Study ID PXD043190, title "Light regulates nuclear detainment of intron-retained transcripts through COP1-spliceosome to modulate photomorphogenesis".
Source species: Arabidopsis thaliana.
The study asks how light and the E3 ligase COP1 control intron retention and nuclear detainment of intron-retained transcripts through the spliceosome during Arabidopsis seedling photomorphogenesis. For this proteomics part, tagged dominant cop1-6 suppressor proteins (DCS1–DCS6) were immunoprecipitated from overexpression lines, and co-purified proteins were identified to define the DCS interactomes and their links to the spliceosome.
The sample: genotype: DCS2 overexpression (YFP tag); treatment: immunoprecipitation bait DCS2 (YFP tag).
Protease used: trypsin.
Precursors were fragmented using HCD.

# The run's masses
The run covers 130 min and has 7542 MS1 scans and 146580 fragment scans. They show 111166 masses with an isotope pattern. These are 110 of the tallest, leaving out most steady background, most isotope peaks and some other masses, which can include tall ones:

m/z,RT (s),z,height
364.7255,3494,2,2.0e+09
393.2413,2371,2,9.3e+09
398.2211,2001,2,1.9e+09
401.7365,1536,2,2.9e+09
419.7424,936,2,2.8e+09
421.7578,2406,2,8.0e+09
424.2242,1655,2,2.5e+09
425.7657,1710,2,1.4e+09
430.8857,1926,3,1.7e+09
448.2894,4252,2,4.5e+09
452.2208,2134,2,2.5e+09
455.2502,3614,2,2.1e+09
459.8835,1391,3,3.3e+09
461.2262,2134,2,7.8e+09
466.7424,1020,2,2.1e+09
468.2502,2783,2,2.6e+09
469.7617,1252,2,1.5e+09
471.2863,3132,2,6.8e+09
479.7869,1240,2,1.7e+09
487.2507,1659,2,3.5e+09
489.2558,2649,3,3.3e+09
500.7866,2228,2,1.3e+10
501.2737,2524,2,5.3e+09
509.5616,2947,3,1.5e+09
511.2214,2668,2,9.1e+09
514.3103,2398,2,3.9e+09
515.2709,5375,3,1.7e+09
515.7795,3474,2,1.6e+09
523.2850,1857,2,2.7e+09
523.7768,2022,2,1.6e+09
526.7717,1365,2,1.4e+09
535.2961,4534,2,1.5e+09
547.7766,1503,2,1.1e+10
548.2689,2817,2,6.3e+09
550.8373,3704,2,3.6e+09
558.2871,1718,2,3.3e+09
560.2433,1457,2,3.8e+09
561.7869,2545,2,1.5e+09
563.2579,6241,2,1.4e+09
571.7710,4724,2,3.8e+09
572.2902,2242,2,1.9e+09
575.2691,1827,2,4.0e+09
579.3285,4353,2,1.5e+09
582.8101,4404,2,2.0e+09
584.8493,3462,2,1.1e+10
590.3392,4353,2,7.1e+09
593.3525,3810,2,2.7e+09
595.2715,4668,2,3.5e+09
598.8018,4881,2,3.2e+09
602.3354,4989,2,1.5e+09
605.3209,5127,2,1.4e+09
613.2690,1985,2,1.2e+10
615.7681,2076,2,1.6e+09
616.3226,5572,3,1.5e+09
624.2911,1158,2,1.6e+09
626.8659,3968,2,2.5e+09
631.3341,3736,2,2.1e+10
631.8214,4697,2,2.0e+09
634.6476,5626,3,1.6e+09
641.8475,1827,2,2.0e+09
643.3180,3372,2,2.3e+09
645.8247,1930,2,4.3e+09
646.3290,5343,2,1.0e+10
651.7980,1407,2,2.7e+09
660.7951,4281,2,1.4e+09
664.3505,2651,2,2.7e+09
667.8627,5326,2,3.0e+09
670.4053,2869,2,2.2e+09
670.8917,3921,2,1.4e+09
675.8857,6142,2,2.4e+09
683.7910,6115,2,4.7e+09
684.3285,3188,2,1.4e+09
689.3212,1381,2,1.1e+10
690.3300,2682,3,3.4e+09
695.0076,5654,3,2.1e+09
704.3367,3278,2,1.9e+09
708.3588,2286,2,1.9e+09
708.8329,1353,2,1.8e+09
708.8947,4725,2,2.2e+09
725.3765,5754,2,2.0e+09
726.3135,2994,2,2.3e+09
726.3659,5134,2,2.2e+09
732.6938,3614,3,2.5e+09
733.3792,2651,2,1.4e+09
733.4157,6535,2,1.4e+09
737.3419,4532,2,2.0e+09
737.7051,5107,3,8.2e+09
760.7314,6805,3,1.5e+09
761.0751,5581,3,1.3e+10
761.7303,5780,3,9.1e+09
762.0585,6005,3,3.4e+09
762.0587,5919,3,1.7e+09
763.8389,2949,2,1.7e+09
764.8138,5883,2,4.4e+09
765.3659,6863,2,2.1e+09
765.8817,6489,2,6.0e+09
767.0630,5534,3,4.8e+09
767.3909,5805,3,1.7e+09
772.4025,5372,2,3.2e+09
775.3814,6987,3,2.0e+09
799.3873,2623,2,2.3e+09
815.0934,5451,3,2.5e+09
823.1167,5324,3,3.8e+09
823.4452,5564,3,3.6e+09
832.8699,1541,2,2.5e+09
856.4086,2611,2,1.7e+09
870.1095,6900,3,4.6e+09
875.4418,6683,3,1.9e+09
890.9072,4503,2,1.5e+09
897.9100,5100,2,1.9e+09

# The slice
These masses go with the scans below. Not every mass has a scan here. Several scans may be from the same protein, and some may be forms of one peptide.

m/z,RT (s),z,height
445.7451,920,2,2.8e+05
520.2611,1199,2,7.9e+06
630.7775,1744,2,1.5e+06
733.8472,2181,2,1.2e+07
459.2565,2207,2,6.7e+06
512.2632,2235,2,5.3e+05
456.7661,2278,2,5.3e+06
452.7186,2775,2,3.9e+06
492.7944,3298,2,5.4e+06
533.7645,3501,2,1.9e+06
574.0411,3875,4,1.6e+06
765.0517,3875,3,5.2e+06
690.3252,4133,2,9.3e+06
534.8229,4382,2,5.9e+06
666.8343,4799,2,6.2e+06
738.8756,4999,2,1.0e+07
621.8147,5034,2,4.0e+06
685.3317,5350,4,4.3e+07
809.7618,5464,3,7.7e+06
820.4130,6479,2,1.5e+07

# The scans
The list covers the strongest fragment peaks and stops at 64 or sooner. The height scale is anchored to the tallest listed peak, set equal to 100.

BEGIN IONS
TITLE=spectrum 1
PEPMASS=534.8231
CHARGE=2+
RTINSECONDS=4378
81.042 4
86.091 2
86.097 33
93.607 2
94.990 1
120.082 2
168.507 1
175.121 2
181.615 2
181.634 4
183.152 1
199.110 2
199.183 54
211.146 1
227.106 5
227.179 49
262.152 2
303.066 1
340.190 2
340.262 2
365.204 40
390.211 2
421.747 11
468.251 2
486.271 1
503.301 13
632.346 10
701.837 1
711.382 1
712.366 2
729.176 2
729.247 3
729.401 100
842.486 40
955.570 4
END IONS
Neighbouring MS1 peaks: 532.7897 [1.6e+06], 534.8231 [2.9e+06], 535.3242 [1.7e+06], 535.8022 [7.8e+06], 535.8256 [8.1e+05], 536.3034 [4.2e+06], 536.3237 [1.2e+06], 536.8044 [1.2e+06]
Leading candidate: IILPELQSR
P(correct): 0.99
From: Exportin-2 (CAS, Q9ZPY7)
Assignments: 175.121 y1, 262.152 y2, 390.211 y3, 503.301 y4, 632.346 y5, 729.401 y6, 365.204 y6^2, 842.486 y7, 421.747 y7^2, 955.570 y8, 227.179 b2, 340.262 b3, 486.271 y4-NH3, 711.382 y6-H2O, 712.366 y6-NH3, 199.183 a2, 183.152 int. LP-CO, 199.110 int. PE-CO, 211.146 int. LP, 227.106 int. PE, 340.190 int. LPE, 468.251 int. PELQ, 86.097 imm. L/I

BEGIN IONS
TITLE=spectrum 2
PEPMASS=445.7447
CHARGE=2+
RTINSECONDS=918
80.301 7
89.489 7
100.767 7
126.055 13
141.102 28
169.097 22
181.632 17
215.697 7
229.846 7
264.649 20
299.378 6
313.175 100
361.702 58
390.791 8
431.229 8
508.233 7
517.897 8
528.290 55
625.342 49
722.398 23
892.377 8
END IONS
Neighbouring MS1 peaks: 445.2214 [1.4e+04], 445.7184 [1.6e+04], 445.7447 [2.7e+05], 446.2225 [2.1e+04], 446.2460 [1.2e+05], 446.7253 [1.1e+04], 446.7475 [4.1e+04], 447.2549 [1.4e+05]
Leading candidate: PAPPPGAQR
P(correct): 0.99
From: DNAJ heat shock N-terminal domain-containing protein (At1g21080, F4HWD5)
Assignments: 528.290 y5, 264.649 y5^2, 625.342 y6, 313.175 y6^2, 722.398 y7, 361.702 y7^2, 169.097 b2, 141.102 a2

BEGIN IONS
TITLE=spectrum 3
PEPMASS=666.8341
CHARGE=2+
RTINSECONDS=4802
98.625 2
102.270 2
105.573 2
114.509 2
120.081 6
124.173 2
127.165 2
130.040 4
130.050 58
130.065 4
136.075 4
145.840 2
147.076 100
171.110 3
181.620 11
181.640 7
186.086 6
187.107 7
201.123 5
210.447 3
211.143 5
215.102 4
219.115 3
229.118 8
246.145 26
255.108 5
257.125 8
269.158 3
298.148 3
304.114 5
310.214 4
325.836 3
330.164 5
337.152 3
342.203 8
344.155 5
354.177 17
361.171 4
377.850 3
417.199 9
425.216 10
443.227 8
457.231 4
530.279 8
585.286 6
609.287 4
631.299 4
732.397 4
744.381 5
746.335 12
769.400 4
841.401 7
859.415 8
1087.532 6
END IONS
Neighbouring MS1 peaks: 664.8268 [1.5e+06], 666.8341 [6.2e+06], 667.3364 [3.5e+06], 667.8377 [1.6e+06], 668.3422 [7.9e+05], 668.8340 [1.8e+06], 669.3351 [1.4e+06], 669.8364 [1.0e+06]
Leading candidate: AGGASVSTDLIDVQ
P(correct): 0.99
From: Exportin-2 (CAS, Q9ZPY7)
Assignments: 147.076 y1, 246.145 y2, 361.171 y3, 186.086 b3, 257.125 b4, 344.155 b5, 443.227 b6, 631.299 b8, 746.335 b9, 859.415 b10, 1087.532 b12, 130.050 y1-NH3, 229.118 y2-NH3, 457.231 y4-NH3, 425.216 b6-H2O, 841.401 b10-H2O, 187.107 int. SV, 215.102 int. DV, 304.114 int. STD, 330.164 int. TDL, 342.203 int. DLI, 417.199 int. STDL

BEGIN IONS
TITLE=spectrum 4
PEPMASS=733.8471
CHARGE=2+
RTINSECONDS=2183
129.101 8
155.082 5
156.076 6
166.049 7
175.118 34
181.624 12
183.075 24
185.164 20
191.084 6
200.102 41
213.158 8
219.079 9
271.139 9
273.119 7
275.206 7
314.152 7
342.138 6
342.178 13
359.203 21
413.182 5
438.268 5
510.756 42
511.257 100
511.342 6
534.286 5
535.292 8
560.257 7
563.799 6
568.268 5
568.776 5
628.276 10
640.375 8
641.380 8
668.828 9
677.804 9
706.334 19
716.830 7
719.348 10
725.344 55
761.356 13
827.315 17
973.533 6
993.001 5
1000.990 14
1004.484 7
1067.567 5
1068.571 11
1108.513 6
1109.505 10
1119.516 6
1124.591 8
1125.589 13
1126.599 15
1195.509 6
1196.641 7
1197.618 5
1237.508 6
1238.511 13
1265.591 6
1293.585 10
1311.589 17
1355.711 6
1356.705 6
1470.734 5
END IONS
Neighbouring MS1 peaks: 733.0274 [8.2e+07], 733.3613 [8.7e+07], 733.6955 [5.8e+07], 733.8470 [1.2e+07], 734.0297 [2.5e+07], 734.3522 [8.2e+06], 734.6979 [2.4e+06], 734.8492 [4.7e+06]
Leading candidate: unassigned

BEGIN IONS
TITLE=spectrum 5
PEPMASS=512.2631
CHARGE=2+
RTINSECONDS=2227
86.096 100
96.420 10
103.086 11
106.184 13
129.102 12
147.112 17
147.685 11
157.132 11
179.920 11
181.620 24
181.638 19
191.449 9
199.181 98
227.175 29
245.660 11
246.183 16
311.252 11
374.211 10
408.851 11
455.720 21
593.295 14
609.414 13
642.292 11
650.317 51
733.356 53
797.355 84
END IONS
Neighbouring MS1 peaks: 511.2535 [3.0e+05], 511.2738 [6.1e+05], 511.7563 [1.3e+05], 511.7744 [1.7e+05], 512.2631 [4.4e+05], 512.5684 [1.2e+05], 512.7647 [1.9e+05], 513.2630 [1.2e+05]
Leading candidate: LIM(ox)GSMEVK
P(correct): 0.99
From: Exportin-2 (CAS, Q9ZPY7)
Assignments: 147.112 y1, 246.183 y2, 593.295 y5, 650.317 y6, 797.355 y7, 455.720 y8^2, 227.175 b2, 374.211 b3, 129.102 y1-H2O, 733.356 y7-CH4SO, 199.181 a2, 86.096 imm. L/I

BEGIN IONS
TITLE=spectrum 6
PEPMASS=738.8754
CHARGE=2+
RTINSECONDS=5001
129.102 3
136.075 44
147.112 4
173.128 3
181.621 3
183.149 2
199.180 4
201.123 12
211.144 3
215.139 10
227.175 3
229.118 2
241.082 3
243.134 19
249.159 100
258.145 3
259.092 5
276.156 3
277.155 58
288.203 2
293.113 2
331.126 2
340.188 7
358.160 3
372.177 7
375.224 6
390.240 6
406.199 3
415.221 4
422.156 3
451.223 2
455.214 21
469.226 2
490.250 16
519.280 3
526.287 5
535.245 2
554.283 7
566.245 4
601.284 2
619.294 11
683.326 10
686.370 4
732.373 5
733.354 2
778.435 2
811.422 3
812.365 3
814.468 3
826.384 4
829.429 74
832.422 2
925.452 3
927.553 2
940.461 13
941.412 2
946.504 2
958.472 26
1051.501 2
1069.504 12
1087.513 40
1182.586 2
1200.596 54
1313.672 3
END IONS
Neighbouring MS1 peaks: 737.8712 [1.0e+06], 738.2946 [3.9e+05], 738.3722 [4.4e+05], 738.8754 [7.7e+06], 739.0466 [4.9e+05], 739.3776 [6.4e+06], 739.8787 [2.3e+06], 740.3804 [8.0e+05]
Leading candidate: YIIEEPLEDVEK
P(correct): 0.99
From: SIT4 phosphatase-associated family protein (At1g30470, F4I6B2)
Assignments: 147.112 y1, 276.156 y2, 375.224 y3, 490.250 y4, 619.294 y5, 732.373 y6, 829.429 y7, 415.221 y7^2, 958.472 y8, 1087.513 y9, 1200.596 y10, 1313.672 y11, 277.155 b2, 390.240 b3, 519.280 b4, 129.102 y1-H2O, 258.145 y2-H2O, 601.284 y5-H2O, 811.422 y7-H2O, 940.461 y8-H2O, 1069.504 y9-H2O, 1182.586 y10-H2O, 249.159 a2, 183.149 int. PL-CO, 199.180 int. II-CO, 201.123 int. VE-CO, 211.144 int. PL, 215.139 int. IE-CO, 227.175 int. II, 229.118 int. VE, 241.082 int. EE-H2O, 243.134 int. IE, 259.092 int. EE, 340.188 int. EPL, 358.160 int. LED, 372.177 int. IEE, 455.214 int. PLED, 469.226 int. IEEP, 554.283 int. PLEDV, 683.326 int. PLEDVE, 136.075 imm. Y

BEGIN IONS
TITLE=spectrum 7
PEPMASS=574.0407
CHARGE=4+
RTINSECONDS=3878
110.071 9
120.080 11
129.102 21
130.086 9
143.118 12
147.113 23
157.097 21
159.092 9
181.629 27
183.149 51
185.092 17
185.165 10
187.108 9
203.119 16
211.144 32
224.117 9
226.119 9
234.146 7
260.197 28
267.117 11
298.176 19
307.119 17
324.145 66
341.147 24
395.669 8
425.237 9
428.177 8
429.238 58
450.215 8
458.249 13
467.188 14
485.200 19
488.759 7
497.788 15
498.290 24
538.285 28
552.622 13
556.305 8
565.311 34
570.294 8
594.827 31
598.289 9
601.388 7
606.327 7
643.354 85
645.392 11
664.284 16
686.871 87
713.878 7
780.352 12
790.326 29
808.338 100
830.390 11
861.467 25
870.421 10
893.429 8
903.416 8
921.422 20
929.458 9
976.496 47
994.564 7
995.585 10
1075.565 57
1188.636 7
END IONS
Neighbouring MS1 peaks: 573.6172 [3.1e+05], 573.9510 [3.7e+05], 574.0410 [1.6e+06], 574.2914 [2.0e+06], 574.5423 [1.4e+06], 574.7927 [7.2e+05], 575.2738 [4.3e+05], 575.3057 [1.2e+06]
Leading candidate: WHPAGDSGISPIVDSEKEQIK
P(correct): 0.99
From: Exportin-2 (CAS, Q9ZPY7)
Assignments: 147.113 y1, 260.197 y2, 645.392 y5, 861.467 y7, 976.496 y8, 1075.565 y9, 538.285 y9^2, 594.827 y10^2, 643.354 y11^2, 429.238 y11^3, 686.871 y12^2, 458.249 y12^3, 324.145 b2, 664.284 b6, 808.338 b8, 921.422 b9, 129.102 y1-H2O, 130.086 y1-NH3, 790.326 b8-H2O, 395.669 b8-H2O^2, 903.416 b9-H2O, 893.429 a9, 157.097 int. SP-CO, 183.149 int. PI-CO, 185.092 int. SP, 211.144 int. PI, 226.119 int. PAG, 298.176 int. ISP, 341.147 int. PAGD, 425.237 int. PIVD, 428.177 int. PAGDS, 485.200 int. PAGDSG, 110.071 imm. H, 159.092 imm. W

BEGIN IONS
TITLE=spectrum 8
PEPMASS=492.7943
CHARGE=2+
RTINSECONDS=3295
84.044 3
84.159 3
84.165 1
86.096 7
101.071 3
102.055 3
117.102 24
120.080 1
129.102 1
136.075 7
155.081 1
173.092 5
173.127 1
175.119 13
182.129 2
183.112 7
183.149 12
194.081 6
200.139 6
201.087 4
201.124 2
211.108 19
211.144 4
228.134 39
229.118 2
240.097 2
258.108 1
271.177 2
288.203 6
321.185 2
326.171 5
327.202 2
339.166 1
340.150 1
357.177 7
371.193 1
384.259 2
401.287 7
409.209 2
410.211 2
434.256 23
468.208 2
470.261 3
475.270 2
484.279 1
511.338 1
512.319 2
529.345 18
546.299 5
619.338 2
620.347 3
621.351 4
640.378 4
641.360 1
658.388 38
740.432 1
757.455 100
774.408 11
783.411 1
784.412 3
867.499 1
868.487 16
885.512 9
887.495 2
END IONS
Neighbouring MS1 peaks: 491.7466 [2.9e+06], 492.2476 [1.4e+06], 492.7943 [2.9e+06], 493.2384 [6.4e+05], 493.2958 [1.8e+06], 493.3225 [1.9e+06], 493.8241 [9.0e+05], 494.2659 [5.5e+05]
Leading candidate: VQVEQLIR
P(correct): 0.99
From: SIT4 phosphatase-associated family protein (At1g30470, F4I6B2)
Assignments: 175.119 y1, 288.203 y2, 401.287 y3, 529.345 y4, 658.388 y5, 757.455 y6, 885.512 y7, 228.134 b2, 327.202 b3, 271.177 y2-NH3, 384.259 y3-NH3, 511.338 y4-H2O, 512.319 y4-NH3, 640.378 y5-H2O, 641.360 y5-NH3, 321.185 y5-NH3^2, 740.432 y6-NH3, 867.499 y7-H2O, 868.487 y7-NH3, 434.256 y7-H2O^2, 211.108 b2-NH3, 200.139 a2, 484.279 p-NH3^2, 201.124 int. VE-CO, 229.118 int. VE, 240.097 int. EQ-H2O, 258.108 int. EQ, 339.166 int. QVE-H2O, 357.177 int. QVE, 371.193 int. EQL, 470.261 int. VEQL, 84.044 imm. E-H2O, 86.096 imm. L/I, 101.071 imm. Q, 102.055 imm. E

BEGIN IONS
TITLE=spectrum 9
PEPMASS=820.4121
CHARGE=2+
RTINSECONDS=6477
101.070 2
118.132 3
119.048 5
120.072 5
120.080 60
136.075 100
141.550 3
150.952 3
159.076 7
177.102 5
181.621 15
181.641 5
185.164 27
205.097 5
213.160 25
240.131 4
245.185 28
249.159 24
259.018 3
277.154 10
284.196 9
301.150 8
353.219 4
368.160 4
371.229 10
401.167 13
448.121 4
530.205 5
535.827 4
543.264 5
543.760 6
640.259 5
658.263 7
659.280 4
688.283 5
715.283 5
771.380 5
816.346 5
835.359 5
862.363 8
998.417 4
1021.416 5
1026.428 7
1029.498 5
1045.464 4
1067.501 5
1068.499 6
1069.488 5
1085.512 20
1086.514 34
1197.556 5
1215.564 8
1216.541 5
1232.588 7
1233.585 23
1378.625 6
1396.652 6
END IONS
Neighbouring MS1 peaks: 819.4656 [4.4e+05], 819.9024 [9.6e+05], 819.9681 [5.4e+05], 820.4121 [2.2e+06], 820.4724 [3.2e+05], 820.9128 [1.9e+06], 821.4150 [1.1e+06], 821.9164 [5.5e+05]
Leading candidate: LVASPSTDEQGFYIL
P(correct): 0.98
From: Exportin-2 (CAS, Q9ZPY7)
Assignments: 245.185 y2, 213.160 b2, 284.196 b3, 371.229 b4, 1085.512 b11, 1232.588 b12, 353.219 b4-H2O, 1067.501 b11-H2O, 1378.625 b13-NH3, 185.164 a2, 159.076 int. AS, 177.102 int. GF-CO, 205.097 int. GF, 249.159 int. YI-CO, 277.154 int. YI, 368.160 int. GFY, 401.167 int. PSTD, 530.205 int. PSTDE, 658.263 int. PSTDEQ, 101.070 imm. Q, 120.080 imm. F, 136.075 imm. Y, 1068.499 b11-H2O M+1

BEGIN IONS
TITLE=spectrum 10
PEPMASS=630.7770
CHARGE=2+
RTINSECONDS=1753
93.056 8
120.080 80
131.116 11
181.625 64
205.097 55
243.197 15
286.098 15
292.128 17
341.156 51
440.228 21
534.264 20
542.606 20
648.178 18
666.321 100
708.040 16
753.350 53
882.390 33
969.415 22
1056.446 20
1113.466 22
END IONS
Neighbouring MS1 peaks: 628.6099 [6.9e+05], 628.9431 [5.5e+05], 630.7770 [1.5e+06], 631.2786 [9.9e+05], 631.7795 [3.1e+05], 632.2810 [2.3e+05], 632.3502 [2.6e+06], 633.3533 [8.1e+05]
Leading candidate: FGSSESPEVHAN
P(correct): 0.99
From: SIT4 phosphatase-associated family protein (At1g30470, F4I6B2)
Assignments: 341.156 y3, 440.228 y4, 666.321 y6, 753.350 y7, 882.390 y8, 969.415 y9, 1056.446 y10, 1113.466 y11, 205.097 b2, 292.128 b3, 534.264 int. PEVHA, 120.080 imm. F

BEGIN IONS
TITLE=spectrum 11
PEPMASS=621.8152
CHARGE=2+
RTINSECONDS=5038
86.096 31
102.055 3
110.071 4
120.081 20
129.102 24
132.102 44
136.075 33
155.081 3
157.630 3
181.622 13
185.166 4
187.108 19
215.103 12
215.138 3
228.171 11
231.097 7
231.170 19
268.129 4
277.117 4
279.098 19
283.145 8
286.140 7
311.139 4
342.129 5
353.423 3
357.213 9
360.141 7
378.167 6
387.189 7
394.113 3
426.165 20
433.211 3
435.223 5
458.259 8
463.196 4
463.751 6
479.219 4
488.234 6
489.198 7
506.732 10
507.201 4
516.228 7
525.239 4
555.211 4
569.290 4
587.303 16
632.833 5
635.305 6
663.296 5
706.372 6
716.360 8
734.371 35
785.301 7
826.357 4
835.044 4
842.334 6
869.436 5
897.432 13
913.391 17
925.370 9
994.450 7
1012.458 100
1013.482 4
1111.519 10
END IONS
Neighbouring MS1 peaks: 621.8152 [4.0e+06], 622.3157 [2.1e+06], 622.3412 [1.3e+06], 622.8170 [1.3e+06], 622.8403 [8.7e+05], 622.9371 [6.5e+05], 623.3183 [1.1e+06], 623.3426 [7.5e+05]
Leading candidate: VKETEFYDVL
P(correct): 0.99
From: DNAJ heat shock N-terminal domain-containing protein (At1g21080, F4HWD5)
Assignments: 132.102 y1, 231.170 y2, 228.171 b2, 357.213 b3, 458.259 b4, 587.303 b5, 734.371 b6, 897.432 b7, 1012.458 b8, 506.732 b8^2, 1111.519 b9, 569.290 b5-H2O, 716.360 b6-H2O, 994.450 b8-H2O, 706.372 a6, 869.436 a7, 187.108 int. DV-CO, 215.103 int. DV, 231.097 int. ET, 277.117 int. EF, 279.098 int. YD, 283.145 int. FY-CO, 311.139 int. FY, 342.129 int. ETE-H2O, 360.141 int. ETE, 378.167 int. TEF, 426.165 int. FYD, 488.234 int. KETE, 555.211 int. EFYD, 86.096 imm. L/I, 102.055 imm. E, 120.081 imm. F, 136.075 imm. Y

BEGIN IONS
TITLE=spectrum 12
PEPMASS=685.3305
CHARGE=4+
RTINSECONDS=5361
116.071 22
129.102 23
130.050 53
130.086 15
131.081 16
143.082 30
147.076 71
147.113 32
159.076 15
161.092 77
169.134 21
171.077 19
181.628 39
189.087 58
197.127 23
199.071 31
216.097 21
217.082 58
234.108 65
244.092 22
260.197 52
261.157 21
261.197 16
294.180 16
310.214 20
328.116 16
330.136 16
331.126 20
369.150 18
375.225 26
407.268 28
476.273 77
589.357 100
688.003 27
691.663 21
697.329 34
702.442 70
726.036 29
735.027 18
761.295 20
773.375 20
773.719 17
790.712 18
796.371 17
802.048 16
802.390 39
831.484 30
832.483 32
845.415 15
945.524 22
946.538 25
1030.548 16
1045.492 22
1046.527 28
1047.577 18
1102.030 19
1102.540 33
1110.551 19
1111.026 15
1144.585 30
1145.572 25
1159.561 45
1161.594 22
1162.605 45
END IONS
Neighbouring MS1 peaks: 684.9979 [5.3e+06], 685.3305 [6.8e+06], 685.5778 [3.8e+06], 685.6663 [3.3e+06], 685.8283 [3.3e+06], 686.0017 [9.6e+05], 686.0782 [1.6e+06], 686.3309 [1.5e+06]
Leading candidate: none found
Several fragments fit a peptide of similar m/z: ASSEETSSIDTNELITDLK (3+), giving 147.113 y1, 159.076 b2, 260.197 y2, 375.225 y3, 476.273 y4, 589.357 y5, 702.442 y6, 831.484 y7, 945.524 y8, 1161.594 y10

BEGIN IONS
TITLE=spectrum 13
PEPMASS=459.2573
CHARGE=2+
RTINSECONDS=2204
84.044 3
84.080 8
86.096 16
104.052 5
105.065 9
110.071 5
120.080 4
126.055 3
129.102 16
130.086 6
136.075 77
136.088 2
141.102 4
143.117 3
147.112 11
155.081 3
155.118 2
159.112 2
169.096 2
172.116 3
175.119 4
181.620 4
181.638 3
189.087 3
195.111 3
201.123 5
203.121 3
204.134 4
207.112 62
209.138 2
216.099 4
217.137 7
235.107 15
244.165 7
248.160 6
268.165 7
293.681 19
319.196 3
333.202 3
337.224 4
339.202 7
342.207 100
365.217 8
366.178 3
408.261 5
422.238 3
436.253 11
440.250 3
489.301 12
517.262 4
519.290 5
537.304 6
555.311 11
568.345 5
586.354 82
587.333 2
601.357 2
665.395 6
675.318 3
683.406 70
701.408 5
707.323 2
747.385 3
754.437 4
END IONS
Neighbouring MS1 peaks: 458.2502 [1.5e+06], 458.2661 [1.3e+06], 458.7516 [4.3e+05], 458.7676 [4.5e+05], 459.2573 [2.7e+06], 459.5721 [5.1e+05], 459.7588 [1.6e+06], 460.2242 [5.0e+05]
Leading candidate: YAPPGLATK
P(correct): 0.99
From: SIT4 phosphatase-associated family protein (At1g30470, F4I6B2)
Assignments: 147.112 y1, 248.160 y2, 319.196 y3, 489.301 y5, 586.354 y6, 293.681 y6^2, 683.406 y7, 342.207 y7^2, 754.437 y8, 235.107 b2, 129.102 y1-H2O, 130.086 y1-NH3, 568.345 y6-H2O, 665.395 y7-H2O, 333.202 y7-H2O^2, 207.112 a2, 141.102 int. AP-CO, 155.081 int. PG, 169.096 int. AP, 195.111 int. PP, 268.165 int. PGL, 339.202 int. PGLA, 365.217 int. PPGL, 436.253 int. PPGLA, 440.250 int. PGLAT, 537.304 int. PPGLAT, 84.080 imm. K-NH3, 86.096 imm. L/I, 136.075 imm. Y

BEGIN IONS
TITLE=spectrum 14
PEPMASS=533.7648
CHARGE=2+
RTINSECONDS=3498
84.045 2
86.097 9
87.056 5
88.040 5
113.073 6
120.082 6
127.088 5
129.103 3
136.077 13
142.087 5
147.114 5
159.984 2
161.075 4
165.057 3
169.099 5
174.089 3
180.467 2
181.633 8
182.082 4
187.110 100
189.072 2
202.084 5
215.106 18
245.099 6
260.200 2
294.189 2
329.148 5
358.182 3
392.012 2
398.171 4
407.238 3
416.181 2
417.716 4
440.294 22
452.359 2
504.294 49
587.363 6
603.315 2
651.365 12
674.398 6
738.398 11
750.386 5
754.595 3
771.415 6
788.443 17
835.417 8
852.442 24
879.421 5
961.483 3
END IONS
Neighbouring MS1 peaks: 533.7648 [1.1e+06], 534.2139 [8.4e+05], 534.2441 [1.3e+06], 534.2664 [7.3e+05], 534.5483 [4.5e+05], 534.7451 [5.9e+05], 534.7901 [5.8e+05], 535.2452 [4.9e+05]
Leading candidate: DVNSFPM(ox)LK
P(correct): 0.99
From: Exportin-2 (CAS, Q9ZPY7)
Assignments: 147.114 y1, 260.200 y2, 407.238 y3, 504.294 y4, 651.365 y5, 738.398 y6, 852.442 y7, 215.106 b2, 329.148 b3, 416.181 b4, 129.103 y1-H2O, 440.294 y4-CH4SO, 587.363 y5-CH4SO, 674.398 y6-CH4SO, 788.443 y7-CH4SO, 835.417 y7-NH3, 417.716 y7-H2O^2, 398.171 b4-H2O, 88.040 a1, 187.110 a2, 174.089 int. NS-CO, 202.084 int. NS, 245.099 int. PM(ox), 358.182 int. PM(ox)L, 86.097 imm. L/I, 87.056 imm. N, 120.082 imm. F

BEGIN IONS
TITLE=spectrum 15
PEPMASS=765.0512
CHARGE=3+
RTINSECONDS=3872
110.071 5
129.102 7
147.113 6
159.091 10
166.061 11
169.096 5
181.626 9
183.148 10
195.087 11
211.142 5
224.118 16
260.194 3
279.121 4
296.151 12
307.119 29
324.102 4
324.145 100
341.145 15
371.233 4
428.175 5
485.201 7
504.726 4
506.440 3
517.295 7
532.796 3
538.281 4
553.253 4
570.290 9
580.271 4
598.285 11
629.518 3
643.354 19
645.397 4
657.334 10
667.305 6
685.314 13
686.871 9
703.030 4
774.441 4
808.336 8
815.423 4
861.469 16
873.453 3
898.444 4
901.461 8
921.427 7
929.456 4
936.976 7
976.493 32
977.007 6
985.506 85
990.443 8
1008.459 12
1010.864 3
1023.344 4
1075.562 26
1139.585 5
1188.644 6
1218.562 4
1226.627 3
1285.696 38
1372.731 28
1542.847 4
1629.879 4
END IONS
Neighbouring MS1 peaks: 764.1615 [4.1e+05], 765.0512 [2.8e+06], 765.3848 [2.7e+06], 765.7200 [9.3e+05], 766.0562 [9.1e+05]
Same neutral mass as scan 7, at another charge and at about the same time. Recurring here: scan 7's y2, y5, y7, y8, y9, y9^2, y11^2 and y12^2.
Leading candidate: WHPAGDSGISPIVDSEKEQIK
P(correct): 0.99
From: Exportin-2 (CAS, Q9ZPY7)
Assignments: 147.113 y1, 260.194 y2, 517.295 y4, 645.397 y5, 774.441 y6, 861.469 y7, 976.493 y8, 1075.562 y9, 538.281 y9^2, 1188.644 y10, 1285.696 y11, 643.354 y11^2, 1372.731 y12, 686.871 y12^2, 1542.847 y14, 1629.879 y15, 815.423 y15^2, 901.461 y17^2, 936.976 y18^2, 985.506 y19^2, 703.030 y20^3, 324.145 b2, 808.336 b8, 921.427 b9, 1008.459 b10, 504.726 b10^2, 553.253 b11^2, 129.102 y1-H2O, 371.233 y3-NH3, 977.007 y19-NH3^2, 990.443 b10-H2O, 296.151 a2, 169.096 int. PA, 183.148 int. PI-CO, 211.142 int. PI, 341.145 int. PAGD, 428.175 int. PAGDS, 485.201 int. PAGDSG, 110.071 imm. H, 159.091 imm. W

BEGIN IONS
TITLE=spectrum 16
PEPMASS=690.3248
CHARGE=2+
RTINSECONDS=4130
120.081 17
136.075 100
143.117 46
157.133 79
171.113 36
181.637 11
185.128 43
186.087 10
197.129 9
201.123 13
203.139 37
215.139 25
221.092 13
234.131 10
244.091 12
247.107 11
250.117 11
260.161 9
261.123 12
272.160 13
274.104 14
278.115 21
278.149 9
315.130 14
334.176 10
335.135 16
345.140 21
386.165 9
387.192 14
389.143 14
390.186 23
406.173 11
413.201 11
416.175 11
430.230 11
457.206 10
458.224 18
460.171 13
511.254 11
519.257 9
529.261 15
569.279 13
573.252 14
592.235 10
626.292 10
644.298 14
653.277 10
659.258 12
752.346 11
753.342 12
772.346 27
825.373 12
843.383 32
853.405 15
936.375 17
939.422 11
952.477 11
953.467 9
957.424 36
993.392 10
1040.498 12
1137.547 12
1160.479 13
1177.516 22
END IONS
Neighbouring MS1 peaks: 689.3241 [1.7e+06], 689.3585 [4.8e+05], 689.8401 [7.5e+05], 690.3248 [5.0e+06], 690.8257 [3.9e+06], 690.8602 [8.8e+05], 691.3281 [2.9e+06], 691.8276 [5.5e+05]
Leading candidate: ALSDAADQANYGLA
P(correct): 0.99
From: Exportin-2 (CAS, Q9ZPY7)
Assignments: 203.139 y2, 260.161 y3, 185.128 b2, 272.160 b3, 387.192 b4, 458.224 b5, 529.261 b6, 772.346 b8, 843.383 b9, 957.424 b10, 1177.516 b12, 511.254 b6-H2O, 825.373 b9-H2O, 939.422 b10-H2O, 1160.479 b12-NH3, 157.133 a2, 430.230 a5, 143.117 int. GL-CO, 171.113 int. GL, 186.087 int. AN, 201.123 int. LS, 221.092 int. YG, 244.091 int. DQ, 250.117 int. NY-CO, 274.104 int. SDA, 278.115 int. NY, 315.130 int. ADQ, 334.176 int. YGL, 335.135 int. NYG, 345.140 int. SDAA, 386.165 int. AADQ, 406.173 int. ANYG, 136.075 imm. Y

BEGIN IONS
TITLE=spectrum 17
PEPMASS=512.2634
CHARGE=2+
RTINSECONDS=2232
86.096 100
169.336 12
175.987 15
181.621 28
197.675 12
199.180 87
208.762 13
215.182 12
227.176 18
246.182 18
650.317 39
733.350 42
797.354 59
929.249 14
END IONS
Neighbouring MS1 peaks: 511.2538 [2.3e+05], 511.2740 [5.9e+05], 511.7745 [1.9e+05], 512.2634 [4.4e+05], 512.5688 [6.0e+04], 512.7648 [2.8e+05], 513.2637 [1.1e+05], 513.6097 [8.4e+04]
Same precursor as scan 5 and at about the same time. The peaks in common include scan 5's b2, y2, y6 and y7.
Leading candidate: LIM(ox)GSMEVK
P(correct): 0.90
From: Exportin-2 (CAS, Q9ZPY7)
Assignments: 246.182 y2, 650.317 y6, 797.354 y7, 227.176 b2, 733.350 y7-CH4SO, 199.180 a2, 86.096 imm. L/I

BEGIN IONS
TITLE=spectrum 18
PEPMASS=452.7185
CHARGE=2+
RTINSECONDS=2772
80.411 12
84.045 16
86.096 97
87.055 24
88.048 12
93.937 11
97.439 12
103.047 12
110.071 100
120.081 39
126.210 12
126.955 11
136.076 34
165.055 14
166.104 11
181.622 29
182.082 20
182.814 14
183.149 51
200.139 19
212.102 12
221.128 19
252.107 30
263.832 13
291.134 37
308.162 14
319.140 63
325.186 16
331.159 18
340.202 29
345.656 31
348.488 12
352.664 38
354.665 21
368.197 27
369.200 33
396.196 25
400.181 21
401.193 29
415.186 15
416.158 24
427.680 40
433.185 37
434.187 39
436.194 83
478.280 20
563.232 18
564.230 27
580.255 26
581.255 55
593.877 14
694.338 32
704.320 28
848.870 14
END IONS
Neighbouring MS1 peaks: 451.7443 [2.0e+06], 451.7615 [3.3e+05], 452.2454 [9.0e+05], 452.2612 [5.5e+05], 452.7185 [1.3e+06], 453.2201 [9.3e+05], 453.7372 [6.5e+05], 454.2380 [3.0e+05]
Leading candidate: NPIFNHY
P(correct): 0.95
From: Exportin-2 (CAS, Q9ZPY7)
Assignments: 182.082 y1, 319.140 y2, 433.185 y3, 580.255 y4, 212.102 b2, 325.186 b3, 416.158 y3-NH3, 563.232 y4-NH3, 308.162 b3-NH3, 87.055 a1, 86.096 imm. L/I, 110.071 imm. H, 120.081 imm. F, 136.076 imm. Y

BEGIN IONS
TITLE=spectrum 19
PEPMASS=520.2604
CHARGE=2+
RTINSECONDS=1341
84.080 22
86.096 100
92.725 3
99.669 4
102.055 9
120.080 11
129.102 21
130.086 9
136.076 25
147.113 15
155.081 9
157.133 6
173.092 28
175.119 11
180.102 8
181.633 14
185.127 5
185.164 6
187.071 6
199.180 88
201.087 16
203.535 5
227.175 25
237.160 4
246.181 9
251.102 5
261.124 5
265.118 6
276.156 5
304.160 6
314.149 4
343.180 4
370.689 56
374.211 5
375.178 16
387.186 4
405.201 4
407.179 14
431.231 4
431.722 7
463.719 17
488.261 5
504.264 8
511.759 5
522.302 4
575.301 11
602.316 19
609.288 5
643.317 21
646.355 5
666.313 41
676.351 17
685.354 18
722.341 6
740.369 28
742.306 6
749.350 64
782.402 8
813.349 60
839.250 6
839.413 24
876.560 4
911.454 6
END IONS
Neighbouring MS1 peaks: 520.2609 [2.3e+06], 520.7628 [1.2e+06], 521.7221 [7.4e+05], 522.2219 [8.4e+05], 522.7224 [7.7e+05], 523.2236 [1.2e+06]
Relative to scan 17, this peptide measures about 15.99 Da heavier. The peaks in common include that scan's b2 and y2. Shifted by that mass: scan 17's y6 to 666.313, y7 to 813.349.
Leading candidate: LIM(ox)GSM(ox)EVK
P(correct): 0.99
From: Exportin-2 (CAS, Q9ZPY7)
Assignments: 147.113 y1, 246.181 y2, 609.288 y5, 666.313 y6, 813.349 y7, 407.179 y7^2, 463.719 y8^2, 227.175 b2, 374.211 b3, 431.231 b4, 129.102 y1-H2O, 130.086 y1-NH3, 602.316 y6-CH4SO, 749.350 y7-CH4SO, 375.178 y7-CH4SO^2, 431.722 y8-CH4SO^2, 199.180 a2, 488.261 p-CH4SO^2, 84.080 imm. K-NH3, 86.096 imm. L/I, 102.055 imm. E

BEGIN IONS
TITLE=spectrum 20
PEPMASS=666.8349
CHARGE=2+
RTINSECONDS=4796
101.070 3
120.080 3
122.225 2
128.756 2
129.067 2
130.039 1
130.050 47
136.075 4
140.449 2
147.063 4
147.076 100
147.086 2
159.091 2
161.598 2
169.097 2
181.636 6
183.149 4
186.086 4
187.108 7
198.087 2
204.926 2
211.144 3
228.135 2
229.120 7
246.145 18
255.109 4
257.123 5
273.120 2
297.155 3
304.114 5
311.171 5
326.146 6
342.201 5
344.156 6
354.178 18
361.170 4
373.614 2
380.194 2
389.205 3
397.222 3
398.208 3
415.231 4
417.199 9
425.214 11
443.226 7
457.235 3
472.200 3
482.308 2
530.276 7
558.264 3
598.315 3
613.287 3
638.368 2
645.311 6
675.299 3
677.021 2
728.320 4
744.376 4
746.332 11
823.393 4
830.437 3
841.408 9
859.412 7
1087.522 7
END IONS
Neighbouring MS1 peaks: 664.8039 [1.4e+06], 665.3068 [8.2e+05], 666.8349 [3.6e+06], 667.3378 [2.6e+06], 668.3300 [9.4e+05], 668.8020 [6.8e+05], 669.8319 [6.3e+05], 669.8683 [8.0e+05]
Same precursor as scan 3 and at about the same time. Recurring here: scan 3's b5, b6, b9, b10, b12, y1, y2 and y3.
Leading candidate: AGGASVSTDLIDVQ
P(correct): 0.99
From: Exportin-2 (CAS, Q9ZPY7)
Assignments: 147.076 y1, 246.145 y2, 361.170 y3, 129.067 b2, 186.086 b3, 257.123 b4, 344.156 b5, 443.226 b6, 746.332 b9, 859.412 b10, 1087.522 b12, 130.050 y1-NH3, 228.135 y2-H2O, 229.120 y2-NH3, 457.235 y4-NH3, 326.146 b5-H2O, 425.214 b6-H2O, 613.287 b8-H2O, 728.320 b9-H2O, 841.408 b10-H2O, 101.070 a2, 415.231 a6, 169.097 int. SV-H2O, 187.108 int. SV, 273.120 int. GGAS, 304.114 int. STD, 342.201 int. DLI, 417.199 int. STDL

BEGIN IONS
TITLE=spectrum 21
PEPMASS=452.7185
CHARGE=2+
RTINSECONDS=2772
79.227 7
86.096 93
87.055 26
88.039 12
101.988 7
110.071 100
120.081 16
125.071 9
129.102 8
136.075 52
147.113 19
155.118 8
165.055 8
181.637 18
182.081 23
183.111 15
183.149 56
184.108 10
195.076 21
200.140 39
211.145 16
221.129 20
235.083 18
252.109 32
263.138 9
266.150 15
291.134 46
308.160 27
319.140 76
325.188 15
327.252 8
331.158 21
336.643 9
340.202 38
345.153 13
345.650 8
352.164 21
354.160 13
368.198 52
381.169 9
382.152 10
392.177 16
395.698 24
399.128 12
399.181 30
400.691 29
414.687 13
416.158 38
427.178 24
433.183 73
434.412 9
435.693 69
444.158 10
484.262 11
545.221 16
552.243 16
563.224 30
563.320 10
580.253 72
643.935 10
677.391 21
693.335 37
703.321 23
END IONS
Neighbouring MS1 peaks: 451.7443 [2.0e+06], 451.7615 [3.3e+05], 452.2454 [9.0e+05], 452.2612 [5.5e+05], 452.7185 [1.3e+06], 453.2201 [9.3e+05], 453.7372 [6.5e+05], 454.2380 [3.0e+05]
Same precursor as scan 18 and at about the same time. Recurring here: scan 18's b3, y1, y2, y3 and y4.
Leading candidate: NPIFNHY
P(correct): 0.99
From: Exportin-2 (CAS, Q9ZPY7)
Assignments: 182.081 y1, 319.140 y2, 433.183 y3, 580.253 y4, 693.335 y5, 395.698 y6^2, 325.188 b3, 416.158 y3-NH3, 563.224 y4-NH3, 195.076 b2-NH3, 308.160 b3-NH3, 87.055 a1, 184.108 a2, 183.149 int. PI-CO, 211.145 int. PI, 252.109 int. NH, 86.096 imm. L/I, 110.071 imm. H, 120.081 imm. F, 136.075 imm. Y

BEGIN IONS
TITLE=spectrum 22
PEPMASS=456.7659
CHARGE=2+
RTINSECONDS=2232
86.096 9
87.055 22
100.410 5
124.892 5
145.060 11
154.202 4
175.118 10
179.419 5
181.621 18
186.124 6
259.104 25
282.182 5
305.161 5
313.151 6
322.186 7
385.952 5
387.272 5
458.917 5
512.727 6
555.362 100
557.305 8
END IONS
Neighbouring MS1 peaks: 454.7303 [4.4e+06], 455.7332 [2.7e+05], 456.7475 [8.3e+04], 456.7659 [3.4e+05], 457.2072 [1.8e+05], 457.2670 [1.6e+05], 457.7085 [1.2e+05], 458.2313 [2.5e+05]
Leading candidate: SGNVPALVR
P(correct): 0.98
From: Exportin-2 (CAS, Q9ZPY7)
Assignments: 175.118 y1, 387.272 y3, 555.362 y5, 145.060 b2, 259.104 b3, 282.182 int. PAL, 86.096 imm. L/I, 87.055 imm. N

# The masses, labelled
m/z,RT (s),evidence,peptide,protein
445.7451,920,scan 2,PAPPPGAQR,DNAJ heat shock N-terminal domain-containing protein (F4HWD5)
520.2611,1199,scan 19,LIM(ox)GSM(ox)EVK,CAS
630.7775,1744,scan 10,FGSSESPEVHAN,SIT4 phosphatase-associated family protein (F4I6B2)
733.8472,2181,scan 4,unknown,-
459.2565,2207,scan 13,YAPPGLATK,SIT4 phosphatase-associated family protein (F4I6B2)
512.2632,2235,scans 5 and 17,LIM(ox)GSMEVK,CAS
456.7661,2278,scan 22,SGNVPALVR,CAS
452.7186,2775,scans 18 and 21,NPIFNHY,CAS
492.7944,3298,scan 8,VQVEQLIR,SIT4 phosphatase-associated family protein (F4I6B2)
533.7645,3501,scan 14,DVNSFPM(ox)LK,CAS
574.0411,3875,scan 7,WHPAGDSGISPIVDSEKEQIK,CAS
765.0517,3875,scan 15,WHPAGDSGISPIVDSEKEQIK,CAS
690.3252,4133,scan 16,ALSDAADQANYGLA,CAS
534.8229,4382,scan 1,IILPELQSR,CAS
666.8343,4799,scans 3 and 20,AGGASVSTDLIDVQ,CAS
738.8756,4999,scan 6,YIIEEPLEDVEK,SIT4 phosphatase-associated family protein (F4I6B2)
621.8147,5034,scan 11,VKETEFYDVL,DNAJ heat shock N-terminal domain-containing protein (F4HWD5)
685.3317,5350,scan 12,unknown,-
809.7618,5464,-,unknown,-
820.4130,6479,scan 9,LVASPSTDEQGFYIL,CAS

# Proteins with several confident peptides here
- Scans 1, 3, 5, 7, 9, 14, 15, 16, 17, 18, 19, 20, 21 and 22: 9 peptides of Exportin-2 (CAS, Q9ZPY7). These scans cover residues 32-45, 75-95, 449-462, 468-485, 615-621, 702-710, 739-753 and 834-842 of its 972 residues.
- Scans 2 and 11: 2 peptides of DNAJ heat shock N-terminal domain-containing protein (At1g21080, F4HWD5). These scans cover residues 2-11 and 390-398 of its 400 residues.
- Scans 6, 8, 10 and 13: 4 peptides of SIT4 phosphatase-associated family protein (At1g30470, F4I6B2). These scans cover residues 53-72, 201-212 and 223-231 of its 811 residues.